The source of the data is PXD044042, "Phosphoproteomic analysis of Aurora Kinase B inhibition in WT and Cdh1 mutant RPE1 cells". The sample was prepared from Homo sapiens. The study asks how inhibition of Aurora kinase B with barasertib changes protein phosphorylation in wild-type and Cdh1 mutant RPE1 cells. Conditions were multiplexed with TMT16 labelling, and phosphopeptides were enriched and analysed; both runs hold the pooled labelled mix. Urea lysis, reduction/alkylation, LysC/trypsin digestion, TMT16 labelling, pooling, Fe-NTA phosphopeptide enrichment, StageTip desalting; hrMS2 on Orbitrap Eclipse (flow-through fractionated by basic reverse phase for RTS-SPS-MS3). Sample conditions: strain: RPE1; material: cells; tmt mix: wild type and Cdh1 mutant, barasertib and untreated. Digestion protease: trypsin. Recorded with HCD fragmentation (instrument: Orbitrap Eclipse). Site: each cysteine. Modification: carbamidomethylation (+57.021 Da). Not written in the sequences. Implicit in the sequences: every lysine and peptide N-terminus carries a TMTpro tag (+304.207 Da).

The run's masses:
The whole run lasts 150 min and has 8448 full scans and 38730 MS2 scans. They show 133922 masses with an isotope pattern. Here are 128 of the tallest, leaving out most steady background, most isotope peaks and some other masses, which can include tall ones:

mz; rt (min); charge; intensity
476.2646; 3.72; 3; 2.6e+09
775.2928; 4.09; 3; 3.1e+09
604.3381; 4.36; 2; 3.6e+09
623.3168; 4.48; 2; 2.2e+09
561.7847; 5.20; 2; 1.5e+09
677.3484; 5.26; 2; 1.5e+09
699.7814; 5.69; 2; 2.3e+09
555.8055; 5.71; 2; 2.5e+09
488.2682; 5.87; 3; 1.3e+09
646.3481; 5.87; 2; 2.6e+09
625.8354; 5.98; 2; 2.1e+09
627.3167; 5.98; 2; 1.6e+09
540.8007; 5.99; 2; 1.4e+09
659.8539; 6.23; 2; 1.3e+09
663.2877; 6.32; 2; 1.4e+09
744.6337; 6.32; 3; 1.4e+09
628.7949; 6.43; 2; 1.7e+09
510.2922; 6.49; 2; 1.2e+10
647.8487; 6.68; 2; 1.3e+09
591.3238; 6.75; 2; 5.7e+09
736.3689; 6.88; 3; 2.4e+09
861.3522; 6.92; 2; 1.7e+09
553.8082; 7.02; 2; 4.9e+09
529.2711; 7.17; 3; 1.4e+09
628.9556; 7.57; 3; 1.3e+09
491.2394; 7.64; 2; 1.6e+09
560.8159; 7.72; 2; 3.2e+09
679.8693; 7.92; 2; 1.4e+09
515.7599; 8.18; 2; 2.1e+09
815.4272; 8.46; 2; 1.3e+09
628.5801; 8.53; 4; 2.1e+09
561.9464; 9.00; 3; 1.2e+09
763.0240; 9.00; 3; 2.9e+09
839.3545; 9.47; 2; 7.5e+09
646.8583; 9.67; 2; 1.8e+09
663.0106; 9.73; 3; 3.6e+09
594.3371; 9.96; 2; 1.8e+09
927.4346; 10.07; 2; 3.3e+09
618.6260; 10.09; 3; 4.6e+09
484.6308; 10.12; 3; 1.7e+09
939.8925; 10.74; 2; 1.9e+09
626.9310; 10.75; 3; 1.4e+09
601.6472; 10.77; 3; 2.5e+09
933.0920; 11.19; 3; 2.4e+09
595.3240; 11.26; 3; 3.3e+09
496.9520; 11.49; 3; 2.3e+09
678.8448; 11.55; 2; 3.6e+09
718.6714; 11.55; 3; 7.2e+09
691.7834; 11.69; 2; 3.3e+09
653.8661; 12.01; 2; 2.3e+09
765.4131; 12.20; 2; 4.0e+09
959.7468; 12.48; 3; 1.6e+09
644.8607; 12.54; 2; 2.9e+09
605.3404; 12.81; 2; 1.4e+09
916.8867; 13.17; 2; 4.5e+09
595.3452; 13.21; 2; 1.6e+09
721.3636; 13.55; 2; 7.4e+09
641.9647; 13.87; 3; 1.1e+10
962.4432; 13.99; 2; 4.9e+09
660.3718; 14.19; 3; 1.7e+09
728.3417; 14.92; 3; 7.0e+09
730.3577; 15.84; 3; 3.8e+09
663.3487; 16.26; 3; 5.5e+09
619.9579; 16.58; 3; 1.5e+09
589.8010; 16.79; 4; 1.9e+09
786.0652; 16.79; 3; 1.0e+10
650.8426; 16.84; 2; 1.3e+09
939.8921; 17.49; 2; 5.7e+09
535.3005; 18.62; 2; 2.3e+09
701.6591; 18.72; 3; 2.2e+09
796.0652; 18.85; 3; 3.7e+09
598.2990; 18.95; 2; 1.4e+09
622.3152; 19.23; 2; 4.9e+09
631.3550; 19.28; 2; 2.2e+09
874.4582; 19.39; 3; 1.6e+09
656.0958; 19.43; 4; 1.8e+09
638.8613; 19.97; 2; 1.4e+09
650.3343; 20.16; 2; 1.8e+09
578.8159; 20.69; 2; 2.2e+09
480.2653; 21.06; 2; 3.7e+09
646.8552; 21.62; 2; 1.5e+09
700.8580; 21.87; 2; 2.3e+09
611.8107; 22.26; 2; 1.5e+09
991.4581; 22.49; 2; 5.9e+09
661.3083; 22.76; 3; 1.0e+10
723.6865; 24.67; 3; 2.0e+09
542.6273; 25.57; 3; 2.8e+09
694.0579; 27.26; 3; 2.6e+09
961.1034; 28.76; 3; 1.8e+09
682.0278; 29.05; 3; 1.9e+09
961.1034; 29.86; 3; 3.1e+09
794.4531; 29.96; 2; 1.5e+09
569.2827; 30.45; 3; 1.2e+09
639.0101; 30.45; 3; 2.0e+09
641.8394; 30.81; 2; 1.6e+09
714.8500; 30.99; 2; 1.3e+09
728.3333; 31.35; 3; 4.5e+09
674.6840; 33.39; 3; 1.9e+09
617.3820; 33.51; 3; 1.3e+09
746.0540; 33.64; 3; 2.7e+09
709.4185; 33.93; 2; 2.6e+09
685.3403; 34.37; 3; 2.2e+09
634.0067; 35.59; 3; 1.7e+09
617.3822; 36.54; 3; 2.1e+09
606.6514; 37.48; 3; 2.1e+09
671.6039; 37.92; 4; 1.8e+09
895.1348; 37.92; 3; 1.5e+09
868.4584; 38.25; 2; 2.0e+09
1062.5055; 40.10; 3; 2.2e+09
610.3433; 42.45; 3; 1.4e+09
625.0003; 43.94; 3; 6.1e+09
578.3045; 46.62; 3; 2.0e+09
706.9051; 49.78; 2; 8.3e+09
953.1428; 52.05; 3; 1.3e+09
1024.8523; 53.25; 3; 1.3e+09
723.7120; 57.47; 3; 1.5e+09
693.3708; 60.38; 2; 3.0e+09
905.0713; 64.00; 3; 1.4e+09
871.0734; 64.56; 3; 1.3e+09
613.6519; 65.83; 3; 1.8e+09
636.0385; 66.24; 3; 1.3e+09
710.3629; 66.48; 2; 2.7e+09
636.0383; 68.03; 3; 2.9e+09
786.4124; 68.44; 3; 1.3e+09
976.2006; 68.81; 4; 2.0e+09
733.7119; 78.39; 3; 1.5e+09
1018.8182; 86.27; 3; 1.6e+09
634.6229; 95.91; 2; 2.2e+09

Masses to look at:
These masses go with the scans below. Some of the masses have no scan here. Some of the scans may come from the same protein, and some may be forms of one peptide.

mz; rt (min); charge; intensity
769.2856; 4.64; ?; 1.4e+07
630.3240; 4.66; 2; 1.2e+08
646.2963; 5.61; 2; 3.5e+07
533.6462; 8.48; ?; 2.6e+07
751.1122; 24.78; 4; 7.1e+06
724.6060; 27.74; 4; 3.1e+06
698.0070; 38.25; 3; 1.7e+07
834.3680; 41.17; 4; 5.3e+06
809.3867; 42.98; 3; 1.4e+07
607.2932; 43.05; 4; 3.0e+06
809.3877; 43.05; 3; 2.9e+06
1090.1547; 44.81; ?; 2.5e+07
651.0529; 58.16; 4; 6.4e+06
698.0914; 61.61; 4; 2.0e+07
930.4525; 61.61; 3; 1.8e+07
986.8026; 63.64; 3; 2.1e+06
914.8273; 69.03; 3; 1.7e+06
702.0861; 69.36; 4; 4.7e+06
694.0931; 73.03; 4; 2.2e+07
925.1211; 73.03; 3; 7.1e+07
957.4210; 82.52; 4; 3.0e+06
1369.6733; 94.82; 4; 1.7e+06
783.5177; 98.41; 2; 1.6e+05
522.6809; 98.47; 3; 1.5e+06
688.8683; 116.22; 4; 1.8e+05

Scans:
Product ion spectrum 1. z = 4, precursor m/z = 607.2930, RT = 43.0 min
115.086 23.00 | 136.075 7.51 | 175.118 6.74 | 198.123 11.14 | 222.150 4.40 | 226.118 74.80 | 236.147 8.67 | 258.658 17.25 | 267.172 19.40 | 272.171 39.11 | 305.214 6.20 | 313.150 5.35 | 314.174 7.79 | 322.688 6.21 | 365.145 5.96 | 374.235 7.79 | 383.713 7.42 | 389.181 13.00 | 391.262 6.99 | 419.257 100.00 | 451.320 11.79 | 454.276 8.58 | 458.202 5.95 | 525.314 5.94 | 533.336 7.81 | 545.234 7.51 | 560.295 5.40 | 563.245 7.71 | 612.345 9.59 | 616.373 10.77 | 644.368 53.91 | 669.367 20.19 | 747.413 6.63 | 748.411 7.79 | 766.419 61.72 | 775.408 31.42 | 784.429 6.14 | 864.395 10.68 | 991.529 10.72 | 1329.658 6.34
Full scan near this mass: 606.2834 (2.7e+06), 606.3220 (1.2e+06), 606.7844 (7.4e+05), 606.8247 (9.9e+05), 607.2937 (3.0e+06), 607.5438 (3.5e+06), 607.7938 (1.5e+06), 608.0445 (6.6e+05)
Peak assignments: y1 +R (175.118); y2 +P (272.171); y8 (864.395); b1 +N (419.257); b3 +PQ (644.368); b4 +M (775.408); y4-98 (454.276); y5-98 (525.314); y6-98 (612.345); y7-98 (669.367); y8-98 (766.419); y8-98^2 (383.713); y10-98 (991.529); a1 (391.262); a3 (616.373); a4 (747.413); internal-PQ-28 (198.123); internal-PQ (226.118); internal-SPQ (313.150); internal-PQY (389.181); internal-PQYSS (563.245); imm(Y) (136.075); whole tag (305.214)
Best match: NPQMPQYSSPQPGSALS[Phospho]PR
Posterior probability: 0.99

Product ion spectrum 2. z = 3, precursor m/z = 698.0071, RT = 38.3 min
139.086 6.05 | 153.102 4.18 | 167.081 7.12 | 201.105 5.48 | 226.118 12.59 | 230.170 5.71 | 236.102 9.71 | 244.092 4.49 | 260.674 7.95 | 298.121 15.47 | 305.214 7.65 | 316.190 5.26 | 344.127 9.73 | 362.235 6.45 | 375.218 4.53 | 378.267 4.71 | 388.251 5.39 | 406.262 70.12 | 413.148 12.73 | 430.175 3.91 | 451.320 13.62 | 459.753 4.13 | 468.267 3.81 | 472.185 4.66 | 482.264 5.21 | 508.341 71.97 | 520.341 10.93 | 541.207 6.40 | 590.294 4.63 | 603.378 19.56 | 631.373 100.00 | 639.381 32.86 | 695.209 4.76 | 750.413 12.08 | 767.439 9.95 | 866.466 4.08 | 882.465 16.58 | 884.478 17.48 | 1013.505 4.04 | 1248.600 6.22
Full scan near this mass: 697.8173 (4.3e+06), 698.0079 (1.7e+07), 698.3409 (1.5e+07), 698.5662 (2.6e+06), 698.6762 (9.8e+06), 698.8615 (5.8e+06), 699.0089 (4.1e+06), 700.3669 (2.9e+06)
Peak assignments: y1 +K (451.320); y2 +G (508.341); y3 +M (639.381); y4 +Q (767.439); y5 +D (882.465); y6 +M (1013.505); b1 +T (406.262); b3 +PQ (631.373); y4-17 (750.413); y8-98^2 (590.294); b6-98 (884.478); a1 (378.267); a3 (603.378); internal-PQ (226.118); internal-DQ (244.092); internal-PMD (344.127); internal-PMDQ (472.185); internal-PSS[Phospho]PMD (695.209); whole tag (305.214)
Best match: TPQPSS[Phospho]PMDQMGK
Posterior probability: 0.90
Competing matches: TPQPS[Phospho]SPMDQMGK 0.10
Too few site-determining ions to place the modification firmly.

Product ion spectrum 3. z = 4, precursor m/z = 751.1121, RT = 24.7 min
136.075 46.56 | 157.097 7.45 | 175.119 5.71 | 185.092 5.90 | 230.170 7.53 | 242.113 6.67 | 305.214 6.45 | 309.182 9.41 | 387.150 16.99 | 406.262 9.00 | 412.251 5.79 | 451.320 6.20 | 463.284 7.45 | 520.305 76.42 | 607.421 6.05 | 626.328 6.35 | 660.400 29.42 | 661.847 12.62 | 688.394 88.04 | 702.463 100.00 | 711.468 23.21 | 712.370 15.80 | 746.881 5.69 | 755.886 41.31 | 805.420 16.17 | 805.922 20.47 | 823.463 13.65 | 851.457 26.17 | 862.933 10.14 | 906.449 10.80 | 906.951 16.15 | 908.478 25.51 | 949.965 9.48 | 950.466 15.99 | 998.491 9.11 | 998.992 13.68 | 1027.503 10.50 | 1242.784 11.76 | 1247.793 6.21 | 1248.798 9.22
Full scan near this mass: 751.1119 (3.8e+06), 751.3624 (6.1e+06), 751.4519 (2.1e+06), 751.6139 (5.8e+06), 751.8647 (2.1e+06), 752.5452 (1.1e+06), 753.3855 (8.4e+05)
Peak assignments: y1 +R (175.119); y2 +K (607.421); y4^2 +SE (412.251); b1 +T (406.262); b2 +G (463.284); b3 +G (520.305); b5 +PA (688.394); b6 +Y (851.457); b7 +G (908.478); y8-98^2 (626.328); y9-98^2 (661.847); y10-98^2 (712.370); y11-98^2 (755.886); y12-98^2 (805.420); y13-98^2 (862.933); y14-98^2 (906.449); y15-98^2 (949.965); y16-98^2 (998.491); a5 (660.400); a6 (823.463); internal-PS-28 (157.097); internal-PS (185.092); internal-GPS (242.113); internal-PSSD (387.150); imm(Y) (136.075); whole tag (305.214); y12-98^2 M+1 (805.922); y14-98^2 M+1 (906.951); y15-98^2 M+1 (950.466); y16-98^2 M+1 (998.992)
Best match: TGGPAYGPSSDVSTAS[Phospho]ETESEKR
Posterior probability: 0.65
Competing matches: TGGPAYGPSSDVSTASET[Phospho]ESEKR 0.25; TGGPAYGPSSDVSTASETES[Phospho]EKR 0.10
Too few site-determining ions to place the modification firmly.

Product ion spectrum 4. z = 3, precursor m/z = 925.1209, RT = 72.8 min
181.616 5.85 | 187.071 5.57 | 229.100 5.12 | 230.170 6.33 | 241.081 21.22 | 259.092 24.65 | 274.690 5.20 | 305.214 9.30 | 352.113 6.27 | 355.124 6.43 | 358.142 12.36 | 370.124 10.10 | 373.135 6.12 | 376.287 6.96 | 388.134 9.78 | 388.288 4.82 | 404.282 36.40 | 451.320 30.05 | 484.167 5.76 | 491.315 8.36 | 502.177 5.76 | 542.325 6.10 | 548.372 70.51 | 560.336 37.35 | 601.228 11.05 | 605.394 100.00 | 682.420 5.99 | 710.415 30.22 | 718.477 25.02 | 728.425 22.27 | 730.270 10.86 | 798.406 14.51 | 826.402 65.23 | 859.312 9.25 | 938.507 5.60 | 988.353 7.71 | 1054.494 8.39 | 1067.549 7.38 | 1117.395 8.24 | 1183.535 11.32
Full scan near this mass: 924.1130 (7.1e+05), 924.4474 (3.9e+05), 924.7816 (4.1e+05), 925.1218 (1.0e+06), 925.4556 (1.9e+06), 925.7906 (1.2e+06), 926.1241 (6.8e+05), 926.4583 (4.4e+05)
Peak assignments: y1 +K (451.320); y2 +P (548.372); y2^2 (274.690); y3 +G (605.394); y4 +L (718.477); b1 +V (404.282); b2 +S (491.315); b5 +S[Phospho]PA (826.402); b7 +PM (1054.494); b8 +E (1183.535); b3-98 (560.336); b5-98 (728.425); a1 (376.287); a5 (798.406); internal-EG (187.071); internal-PM (229.100); internal-EE-18 (241.081); internal-EE (259.092); internal-PME (358.142); internal-EEE-18 (370.124); internal-EGGE (373.135); internal-EEE (388.134); internal-PMEGGE (601.228); whole tag (305.214)
Best match: VSS[Phospho]PAPMEGGEEEEELLGPK
Posterior probability: 0.98

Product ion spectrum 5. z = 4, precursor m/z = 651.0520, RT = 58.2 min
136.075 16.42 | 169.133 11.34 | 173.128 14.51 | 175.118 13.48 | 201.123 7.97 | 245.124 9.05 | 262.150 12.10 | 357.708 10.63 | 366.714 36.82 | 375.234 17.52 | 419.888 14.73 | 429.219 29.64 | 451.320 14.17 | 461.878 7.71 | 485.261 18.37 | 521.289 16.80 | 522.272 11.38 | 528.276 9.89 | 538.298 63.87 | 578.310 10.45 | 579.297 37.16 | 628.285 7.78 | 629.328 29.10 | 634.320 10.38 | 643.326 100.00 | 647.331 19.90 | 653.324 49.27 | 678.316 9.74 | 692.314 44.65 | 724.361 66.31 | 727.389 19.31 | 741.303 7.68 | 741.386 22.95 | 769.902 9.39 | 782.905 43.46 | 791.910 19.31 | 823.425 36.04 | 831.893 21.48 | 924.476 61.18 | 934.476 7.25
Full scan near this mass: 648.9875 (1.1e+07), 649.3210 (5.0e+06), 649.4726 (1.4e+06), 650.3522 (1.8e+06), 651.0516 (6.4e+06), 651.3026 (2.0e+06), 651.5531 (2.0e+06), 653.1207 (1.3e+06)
Peak assignments: y1 +R (175.118); y2 +S (262.150); y3 +I (375.234); y4 +Y (538.298); y5 +D (653.324); y6 +A (724.361); y7 +V (823.425); y8 +T (924.476); b2 +TD (521.289); b3 +G (578.310); b10^2 (741.303); y2-17 (245.124); b4-98 (647.331); b9-98^2 (628.285); b10-98^2 (692.314); internal-VT-28 (173.128); internal-VT (201.123); imm(Y) (136.075)
Best match: TDGS[Phospho]IS[Phospho]GDRQPVTVADYISR
Posterior probability: 0.99

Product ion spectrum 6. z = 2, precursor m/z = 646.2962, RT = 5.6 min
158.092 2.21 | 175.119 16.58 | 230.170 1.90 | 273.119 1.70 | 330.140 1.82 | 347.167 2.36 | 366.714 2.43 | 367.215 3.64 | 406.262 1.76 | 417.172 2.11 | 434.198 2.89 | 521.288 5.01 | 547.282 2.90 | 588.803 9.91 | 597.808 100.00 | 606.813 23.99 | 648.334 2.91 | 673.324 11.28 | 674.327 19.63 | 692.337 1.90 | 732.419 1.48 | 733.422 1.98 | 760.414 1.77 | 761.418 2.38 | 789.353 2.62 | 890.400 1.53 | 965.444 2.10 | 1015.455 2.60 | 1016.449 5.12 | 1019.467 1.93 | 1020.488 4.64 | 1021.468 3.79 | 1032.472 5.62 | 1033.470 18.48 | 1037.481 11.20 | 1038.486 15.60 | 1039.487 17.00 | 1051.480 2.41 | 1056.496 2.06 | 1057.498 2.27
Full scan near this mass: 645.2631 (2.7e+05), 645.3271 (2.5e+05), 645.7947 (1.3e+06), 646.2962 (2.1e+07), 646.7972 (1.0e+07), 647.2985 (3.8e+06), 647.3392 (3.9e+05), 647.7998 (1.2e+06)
Peak assignments: y1 +R (175.119); y3 +GD (347.167); y4 +S (434.198); y5 +I (547.282); b1 +T (406.262); b2 +D (521.288); y1-17 (158.092); y2-17 (273.119); y3-17 (330.140); y4-17 (417.172); y7-98 (673.324); b5-98 (760.414)
Best match: TDGS[Phospho]ISGDR
Posterior probability: 0.99

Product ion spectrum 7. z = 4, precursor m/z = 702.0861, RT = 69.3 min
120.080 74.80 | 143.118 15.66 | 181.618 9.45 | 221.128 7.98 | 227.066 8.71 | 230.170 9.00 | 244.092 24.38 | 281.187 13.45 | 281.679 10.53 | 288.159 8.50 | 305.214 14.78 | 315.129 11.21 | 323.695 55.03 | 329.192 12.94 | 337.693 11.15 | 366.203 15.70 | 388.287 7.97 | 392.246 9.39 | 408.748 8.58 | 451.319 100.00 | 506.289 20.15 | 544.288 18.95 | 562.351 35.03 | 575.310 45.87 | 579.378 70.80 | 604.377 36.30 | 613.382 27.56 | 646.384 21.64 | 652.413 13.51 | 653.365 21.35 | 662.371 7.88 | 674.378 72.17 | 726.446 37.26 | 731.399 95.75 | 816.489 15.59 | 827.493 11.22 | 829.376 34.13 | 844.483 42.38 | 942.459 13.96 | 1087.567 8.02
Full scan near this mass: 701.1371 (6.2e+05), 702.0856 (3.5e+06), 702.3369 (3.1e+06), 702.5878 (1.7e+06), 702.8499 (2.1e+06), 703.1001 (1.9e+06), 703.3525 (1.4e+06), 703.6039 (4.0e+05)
Peak assignments: y1 +K (451.319); y2 +Q (579.378); y3 +F (726.446); y4 +T (827.493); b1 +S (392.246); b2 +N (506.289); b5 +S[Phospho]VG (829.376); b6 +I (942.459); y2-17 (562.351); y2-17^2 (281.679); b3-98 (575.310); b4-98 (674.378); b5-98 (731.399); b6-98 (844.483); b8-98 (1087.567); internal-QD (244.092); internal-QDA (315.129); imm(F) (120.080); whole tag (305.214)
Best match: SNS[Phospho]VGIQDAFNDGSDSTFQK
Posterior probability: 0.98

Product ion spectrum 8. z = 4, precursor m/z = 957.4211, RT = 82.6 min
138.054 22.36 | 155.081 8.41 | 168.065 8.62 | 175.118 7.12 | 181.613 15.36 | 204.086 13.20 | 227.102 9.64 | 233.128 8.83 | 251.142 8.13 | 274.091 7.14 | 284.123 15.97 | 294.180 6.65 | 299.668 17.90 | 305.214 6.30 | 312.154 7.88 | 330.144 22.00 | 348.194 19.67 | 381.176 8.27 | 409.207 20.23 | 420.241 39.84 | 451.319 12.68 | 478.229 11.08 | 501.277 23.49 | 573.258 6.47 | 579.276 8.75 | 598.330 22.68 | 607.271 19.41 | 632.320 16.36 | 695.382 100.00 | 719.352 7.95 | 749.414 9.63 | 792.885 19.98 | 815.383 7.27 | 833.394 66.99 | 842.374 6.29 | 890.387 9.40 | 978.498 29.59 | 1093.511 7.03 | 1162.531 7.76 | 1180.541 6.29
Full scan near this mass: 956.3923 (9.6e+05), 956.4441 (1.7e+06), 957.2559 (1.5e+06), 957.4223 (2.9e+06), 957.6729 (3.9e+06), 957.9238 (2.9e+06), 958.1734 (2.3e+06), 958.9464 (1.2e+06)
Peak assignments: y1 +R (175.118); y5 (501.277); y5^2 (251.142); y6 +P (598.330); y6^2 (299.668); y7 +P (695.382); y7^2 (348.194); y10 +PGE (978.498); b1 +D (420.241); b3 +PD (632.320); b4 +S (719.352); b5 +N (833.394); b7 +PY (1093.511); b8 +S (1180.541); y16-98^2 (792.885); b5-18 (815.383); b8-18 (1162.531); internal-PG (155.081); internal-EP (227.102); internal-EPG (284.123); internal-PPV (294.180); internal-PVD (312.154); internal-PGEP (381.176); internal-PPVD (409.207); internal-PGEPP (478.229); whole tag (305.214)
Best match: DPDSNPYSLLDTS[Phospho]EPEPPVDS[Phospho]EPGEPPPASAR
Posterior probability: 0.50
Competing matches: DPDSNPYSLLDT[Phospho]SEPEPPVDS[Phospho]EPGEPPPASAR 0.30
Too few site-determining ions to place the modification firmly.

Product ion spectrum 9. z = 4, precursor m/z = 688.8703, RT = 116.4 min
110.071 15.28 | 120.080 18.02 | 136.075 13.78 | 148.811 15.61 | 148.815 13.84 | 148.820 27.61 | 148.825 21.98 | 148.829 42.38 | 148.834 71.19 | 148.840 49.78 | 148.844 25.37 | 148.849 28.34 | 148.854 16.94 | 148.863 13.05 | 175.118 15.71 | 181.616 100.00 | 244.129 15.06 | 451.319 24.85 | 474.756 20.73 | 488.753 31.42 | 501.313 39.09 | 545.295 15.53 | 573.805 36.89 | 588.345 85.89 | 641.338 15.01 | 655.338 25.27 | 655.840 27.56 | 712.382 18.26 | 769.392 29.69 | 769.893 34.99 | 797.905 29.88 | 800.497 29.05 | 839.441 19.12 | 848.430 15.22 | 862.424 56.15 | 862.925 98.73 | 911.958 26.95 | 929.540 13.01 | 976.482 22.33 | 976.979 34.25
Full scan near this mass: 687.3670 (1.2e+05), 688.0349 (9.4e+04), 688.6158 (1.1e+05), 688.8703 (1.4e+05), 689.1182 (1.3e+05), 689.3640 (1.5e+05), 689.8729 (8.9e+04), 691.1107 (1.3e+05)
Peak assignments: y1 +R (175.118); y5 (501.313); y6 +S (588.345); y8 +LV (800.497); y9 +E (929.540); b5 (839.441); b6^2 +H (488.753); b7^2 +L (545.295); b8^2 +G (573.805); b9^2 +Y (655.338); b11^2 +LD (769.392); b12^2 +G (797.905); b13^2 +E (862.424); b14^2 +V (911.958); internal-VSG (244.129); imm(H) (110.071); imm(F) (120.080); imm(Y) (136.075); b9^2 M+1 (655.840); b11^2 M+1 (769.893); b13^2 M+1 (862.925)
Best match: AVCGFHLGYLDGEVELVSGVVAR picked at isotope +1
Posterior probability: 0.99

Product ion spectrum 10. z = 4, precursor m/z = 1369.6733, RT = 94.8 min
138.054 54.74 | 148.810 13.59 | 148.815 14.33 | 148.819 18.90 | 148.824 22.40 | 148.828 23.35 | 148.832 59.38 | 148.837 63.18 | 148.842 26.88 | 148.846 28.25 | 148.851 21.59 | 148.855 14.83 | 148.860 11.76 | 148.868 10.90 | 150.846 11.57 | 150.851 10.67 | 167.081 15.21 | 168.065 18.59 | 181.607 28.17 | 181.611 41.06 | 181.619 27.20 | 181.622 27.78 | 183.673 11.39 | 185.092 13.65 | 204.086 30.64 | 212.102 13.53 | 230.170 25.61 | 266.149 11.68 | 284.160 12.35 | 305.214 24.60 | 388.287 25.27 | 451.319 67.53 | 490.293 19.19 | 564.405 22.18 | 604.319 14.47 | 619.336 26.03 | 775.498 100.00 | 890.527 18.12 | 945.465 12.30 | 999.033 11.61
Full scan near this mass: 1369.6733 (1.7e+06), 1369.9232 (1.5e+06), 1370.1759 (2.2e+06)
Peak assignments: none
Best match: unidentified

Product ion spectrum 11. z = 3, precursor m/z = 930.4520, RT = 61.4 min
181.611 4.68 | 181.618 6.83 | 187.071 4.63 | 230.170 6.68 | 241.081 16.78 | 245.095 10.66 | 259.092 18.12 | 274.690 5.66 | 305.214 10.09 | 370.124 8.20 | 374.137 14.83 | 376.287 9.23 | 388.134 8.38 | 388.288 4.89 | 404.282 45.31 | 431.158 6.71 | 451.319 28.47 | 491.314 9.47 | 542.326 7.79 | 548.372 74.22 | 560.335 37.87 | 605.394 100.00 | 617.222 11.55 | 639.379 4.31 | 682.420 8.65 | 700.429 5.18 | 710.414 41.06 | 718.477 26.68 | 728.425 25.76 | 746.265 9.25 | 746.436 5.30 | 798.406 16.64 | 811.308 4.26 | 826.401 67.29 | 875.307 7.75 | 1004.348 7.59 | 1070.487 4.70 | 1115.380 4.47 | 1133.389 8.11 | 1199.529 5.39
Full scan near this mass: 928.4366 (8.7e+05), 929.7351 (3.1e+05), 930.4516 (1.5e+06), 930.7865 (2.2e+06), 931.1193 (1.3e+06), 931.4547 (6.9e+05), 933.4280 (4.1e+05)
Relative to scan 4, the neutral mass is about 15.99 Da heavier. Shared peaks include scan 4's b1, b2, b5, y1, y2, y2^2, y3 and y4. Moved by the same mass: that scan's b7 to 1070.487, b8 to 1199.529.
Peak assignments: y1 +K (451.319); y2 +P (548.372); y2^2 (274.690); y3 +G (605.394); y4 +L (718.477); b1 +V (404.282); b2 +S (491.314); b5 +S[Phospho]PA (826.401); b7 +PM[Oxidation] (1070.487); b8 +E (1199.529); b3-98 (560.335); b5-98 (728.425); a1 (376.287); a5 (798.406); internal-EG (187.071); internal-EE-18 (241.081); internal-PM[Oxidation] (245.095); internal-EE (259.092); internal-EEE-18 (370.124); internal-PM[Oxidation]E (374.137); internal-EEE (388.134); internal-PM[Oxidation]EG (431.158); internal-PM[Oxidation]EGGE (617.222); whole tag (305.214)
Best match: VSS[Phospho]PAPM[Oxidation]EGGEEEEELLGPK
Posterior probability: 0.98

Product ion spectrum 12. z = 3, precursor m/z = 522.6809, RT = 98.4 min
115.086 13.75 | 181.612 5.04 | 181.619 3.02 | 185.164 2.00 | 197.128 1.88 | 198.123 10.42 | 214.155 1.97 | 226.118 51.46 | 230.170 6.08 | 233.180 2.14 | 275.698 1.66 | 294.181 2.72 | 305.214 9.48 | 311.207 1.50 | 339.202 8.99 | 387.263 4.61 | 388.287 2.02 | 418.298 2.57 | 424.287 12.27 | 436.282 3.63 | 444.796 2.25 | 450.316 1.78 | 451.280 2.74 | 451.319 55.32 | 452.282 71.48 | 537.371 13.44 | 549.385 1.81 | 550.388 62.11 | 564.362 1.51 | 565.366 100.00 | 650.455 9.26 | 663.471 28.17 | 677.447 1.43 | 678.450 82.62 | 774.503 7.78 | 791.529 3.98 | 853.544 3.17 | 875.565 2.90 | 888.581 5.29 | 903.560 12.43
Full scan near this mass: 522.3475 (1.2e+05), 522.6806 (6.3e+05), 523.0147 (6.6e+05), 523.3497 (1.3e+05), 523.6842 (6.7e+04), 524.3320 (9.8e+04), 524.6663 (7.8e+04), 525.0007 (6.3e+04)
Peak assignments: y1 +K (451.319); y2 +V (550.388); y2^2 (275.698); y3 +I (663.471); y4 +Q (791.529); y5 +P (888.581); y5^2 (444.796); b1 +F (452.282); b2 +I (565.366); b3 +I (678.450); b5 +PQ (903.560); y4-17 (774.503); y5-17^2 (436.282); a1 (424.287); a2 (537.371); a3 (650.455); a5 (875.565); internal-PQ-28 (198.123); internal-PQ (226.118); internal-IPQ (339.202); whole tag (305.214)
Best match: FIIPQIVK
Posterior probability: 0.99

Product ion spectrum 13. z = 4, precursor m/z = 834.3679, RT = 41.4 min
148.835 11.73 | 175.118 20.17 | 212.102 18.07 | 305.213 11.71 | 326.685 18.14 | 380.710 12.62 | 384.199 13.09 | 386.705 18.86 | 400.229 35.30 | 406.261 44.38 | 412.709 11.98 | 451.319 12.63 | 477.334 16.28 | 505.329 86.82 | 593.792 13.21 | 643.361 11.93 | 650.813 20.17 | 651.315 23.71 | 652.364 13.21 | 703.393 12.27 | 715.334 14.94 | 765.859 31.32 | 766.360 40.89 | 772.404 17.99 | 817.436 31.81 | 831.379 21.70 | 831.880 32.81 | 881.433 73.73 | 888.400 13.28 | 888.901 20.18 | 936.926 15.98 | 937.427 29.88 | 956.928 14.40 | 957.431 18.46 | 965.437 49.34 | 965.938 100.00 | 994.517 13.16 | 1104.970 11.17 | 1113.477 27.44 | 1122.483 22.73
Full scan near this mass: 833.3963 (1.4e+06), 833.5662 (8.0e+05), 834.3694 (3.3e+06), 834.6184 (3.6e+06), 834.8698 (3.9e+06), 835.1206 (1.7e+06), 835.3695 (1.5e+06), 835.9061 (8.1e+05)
Peak assignments: y1 +R (175.118); y3 +PQ (400.229); y5 +SR (643.361); y6 +E (772.404); y6^2 (386.705); y10^2 (593.792); y11^2 +N (650.813); y12^2 +E (715.334); y13^2 +T (765.859); y14^2 +M (831.379); y15^2 +N (888.400); y16^2 +P (936.926); y17^2 +G (965.437); b1 +T (406.261); b2 +V (505.329); b3 +M[Oxidation] (652.364); b6 +DGG (881.433); b7 +L (994.517); y17-17^2 (956.928); b4-64 (703.393); b6-64 (817.436); a2 (477.334); internal-PN (212.102); whole tag (305.213); y11^2 M+1 (651.315); y13^2 M+1 (766.360); y14^2 M+1 (831.880); y15^2 M+1 (888.901); y16^2 M+1 (937.427); y17-17^2 M+1 (957.431); y17^2 M+1 (965.938)
Best match: TVM[Oxidation]DGGLES[Phospho]DGPNMTENGLEDESRPQR
Posterior probability: 0.99

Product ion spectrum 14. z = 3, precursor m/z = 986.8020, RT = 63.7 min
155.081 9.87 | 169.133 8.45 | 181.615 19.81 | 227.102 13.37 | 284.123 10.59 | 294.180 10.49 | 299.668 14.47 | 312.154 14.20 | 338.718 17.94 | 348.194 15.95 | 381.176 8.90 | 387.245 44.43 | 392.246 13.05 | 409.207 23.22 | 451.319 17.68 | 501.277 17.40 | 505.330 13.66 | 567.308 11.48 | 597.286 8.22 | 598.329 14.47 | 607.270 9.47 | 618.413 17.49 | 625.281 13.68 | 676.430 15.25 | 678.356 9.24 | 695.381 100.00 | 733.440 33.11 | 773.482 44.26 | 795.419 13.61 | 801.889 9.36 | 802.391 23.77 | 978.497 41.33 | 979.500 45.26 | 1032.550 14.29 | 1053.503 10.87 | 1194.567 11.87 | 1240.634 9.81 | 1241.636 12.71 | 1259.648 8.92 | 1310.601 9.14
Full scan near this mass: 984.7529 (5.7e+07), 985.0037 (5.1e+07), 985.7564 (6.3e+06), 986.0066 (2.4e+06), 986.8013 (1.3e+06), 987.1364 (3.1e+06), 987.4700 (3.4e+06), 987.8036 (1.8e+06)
Peak assignments: y5 (501.277); y6 +P (598.329); y6^2 (299.668); y7 +P (695.381); y7^2 (348.194); y10 +PGE (978.497); y12 +SE (1194.567); y16^2 (801.889); b1 +S (392.246); b2 +L (505.330); b3 +L (618.413); b4 +D (733.440); y7-17 (678.356); b7-98 (1032.550); internal-PG (155.081); internal-EP (227.102); internal-EPG (284.123); internal-PPV (294.180); internal-PVD (312.154); internal-PGEP (381.176); internal-PPVD (409.207); internal-PPVDSE (625.281); y10 M+1 (979.500)
Best match: SLLDTS[Phospho]EPEPPVDSEPGEPPPASAR
Posterior probability: 0.45
Competing matches: SLLDT[Phospho]SEPEPPVDSEPGEPPPASAR 0.45
Too few site-determining ions to place the modification firmly.

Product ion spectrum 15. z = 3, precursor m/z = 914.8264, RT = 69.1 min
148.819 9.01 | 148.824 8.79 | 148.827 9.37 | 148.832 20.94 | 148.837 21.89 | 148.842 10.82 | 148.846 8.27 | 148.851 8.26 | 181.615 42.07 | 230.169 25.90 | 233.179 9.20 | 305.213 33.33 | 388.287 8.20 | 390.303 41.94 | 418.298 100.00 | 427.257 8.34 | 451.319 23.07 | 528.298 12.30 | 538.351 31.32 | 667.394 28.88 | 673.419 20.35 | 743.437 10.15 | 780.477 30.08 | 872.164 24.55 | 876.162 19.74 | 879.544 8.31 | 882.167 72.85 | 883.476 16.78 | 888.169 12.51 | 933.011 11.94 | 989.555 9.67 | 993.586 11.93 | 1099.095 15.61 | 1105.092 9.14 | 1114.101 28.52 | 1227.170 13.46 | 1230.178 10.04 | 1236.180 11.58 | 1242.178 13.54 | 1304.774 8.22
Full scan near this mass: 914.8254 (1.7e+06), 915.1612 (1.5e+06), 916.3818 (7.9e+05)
Peak assignments: y1 +K (451.319); y2 +S (538.351); y3 +E (667.394); y4 +L (780.477); y5 +V (879.544); y6 +N (993.586); y9 +PTI (1304.774); b1 +L (418.298); b4 +PNN (743.437); y18-98^2 (1114.101); b7-98^2 (528.298); b14-98^2 (883.476); b15-98^2 (933.011); b16-98^2 (989.555); a1 (390.303); parent-98^3 (882.167); whole tag (305.213)
Best match: LPNNS[Phospho]SRPSTPTINVLESK
Posterior probability: 0.50
Competing matches: LPNNSS[Phospho]RPSTPTINVLESK 0.40
Too few site-determining ions to place the modification firmly.

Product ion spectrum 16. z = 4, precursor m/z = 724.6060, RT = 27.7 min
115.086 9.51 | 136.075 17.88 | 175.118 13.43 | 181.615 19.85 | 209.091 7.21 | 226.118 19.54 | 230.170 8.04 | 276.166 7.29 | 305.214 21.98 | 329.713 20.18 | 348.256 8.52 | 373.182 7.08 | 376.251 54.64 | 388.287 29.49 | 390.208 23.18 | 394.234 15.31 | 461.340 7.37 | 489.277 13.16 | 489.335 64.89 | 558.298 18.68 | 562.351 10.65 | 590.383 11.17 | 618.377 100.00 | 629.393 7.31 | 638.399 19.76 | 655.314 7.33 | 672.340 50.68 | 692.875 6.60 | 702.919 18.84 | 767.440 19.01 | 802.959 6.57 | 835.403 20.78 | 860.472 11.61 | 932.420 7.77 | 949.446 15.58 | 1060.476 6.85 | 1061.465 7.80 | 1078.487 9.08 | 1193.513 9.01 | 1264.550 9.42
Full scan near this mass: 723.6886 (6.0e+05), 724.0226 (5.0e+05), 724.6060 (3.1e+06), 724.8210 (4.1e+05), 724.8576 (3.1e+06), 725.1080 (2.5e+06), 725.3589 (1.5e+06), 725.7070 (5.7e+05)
Peak assignments: y1 +R (175.118); y2 +T (276.166); y3 +N (390.208); y4 +V (489.277); b1 +A (376.251); b2 +I (489.335); b3 +E (618.377); b6^2 +PQK (638.399); b7^2 +E (702.919); b8^2 +E (767.440); b9^2 +A (802.959); b10^2 +D (860.472); y3-17 (373.182); y5-98 (558.298); y6-98 (672.340); y7-98 (835.403); y8-98 (949.446); y9-98 (1078.487); y10-98 (1193.513); y11-98 (1264.550); b6-18^2 (629.393); a1 (348.256); a2 (461.340); a3 (590.383); internal-PQ (226.118); internal-KE (562.351); imm(Y) (136.075); whole tag (305.214)
Best match: AIEPQKEEADENYNS[Phospho]VNTR
Posterior probability: 0.99

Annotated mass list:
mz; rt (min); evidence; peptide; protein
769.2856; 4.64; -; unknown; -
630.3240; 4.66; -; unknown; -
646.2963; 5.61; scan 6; TDGS[Phospho]ISGDR; FXR2
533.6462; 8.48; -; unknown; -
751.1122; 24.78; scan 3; TGGPAYGPSSDVSTAS[Phospho]ETESEKR (site uncertain); FXR2
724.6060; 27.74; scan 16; AIEPQKEEADENYNS[Phospho]VNTR; STX4
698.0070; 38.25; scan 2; TPQPSS[Phospho]PMDQMGK (site uncertain); ARID1A
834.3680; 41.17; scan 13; TVM[Oxidation]DGGLES[Phospho]DGPNMTENGLEDESRPQR; FXR2
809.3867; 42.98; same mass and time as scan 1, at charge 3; NPQMPQYSSPQPGSALS[Phospho]PR; ARID1A
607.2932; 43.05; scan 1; NPQMPQYSSPQPGSALS[Phospho]PR; ARID1A
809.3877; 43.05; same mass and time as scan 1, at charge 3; NPQMPQYSSPQPGSALS[Phospho]PR; ARID1A
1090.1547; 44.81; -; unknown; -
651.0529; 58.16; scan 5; TDGS[Phospho]IS[Phospho]GDRQPVTVADYISR; FXR2
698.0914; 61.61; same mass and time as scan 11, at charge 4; VSS[Phospho]PAPM[Oxidation]EGGEEEEELLGPK; ARID1A
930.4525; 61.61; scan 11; VSS[Phospho]PAPM[Oxidation]EGGEEEEELLGPK; ARID1A
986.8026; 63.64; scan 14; SLLDTS[Phospho]EPEPPVDSEPGEPPPASAR (site uncertain); FXR2
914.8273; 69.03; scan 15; LPNNS[Phospho]SRPSTPTINVLESK (site uncertain); EZH2
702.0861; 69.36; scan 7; SNS[Phospho]VGIQDAFNDGSDSTFQK; ARID1A
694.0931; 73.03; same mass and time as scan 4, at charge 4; VSS[Phospho]PAPMEGGEEEEELLGPK; ARID1A
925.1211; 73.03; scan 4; VSS[Phospho]PAPMEGGEEEEELLGPK; ARID1A
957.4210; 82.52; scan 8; DPDSNPYSLLDTS[Phospho]EPEPPVDS[Phospho]EPGEPPPASAR (uncertain); FXR2, if the peptide is right
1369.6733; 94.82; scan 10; unknown; -
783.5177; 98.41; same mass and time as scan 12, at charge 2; FIIPQIVK; LDHB
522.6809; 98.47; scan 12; FIIPQIVK; LDHB
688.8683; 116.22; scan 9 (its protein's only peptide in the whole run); AVCGFHLGYLDGEVELVSGVVAR picked at isotope +1; VAT1 (rests on one peptide)

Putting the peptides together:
- Scans 1, 2, 4, 7 and 11: 4 peptides of AT-rich interactive domain-containing protein 1A (ARID1A, O14497). These scans cover residues 377-389, 756-774, 1182-1201 and 1753-1772 of its 2285 residues.
- Scans 3, 5, 6, 13 and 14: 5 peptides of RNA-binding protein FXR2 (FXR2, P51116). These scans cover residues 438-460, 520-544, 558-584 and 598-617 of its 673 residues. Scan 8 may belong here too.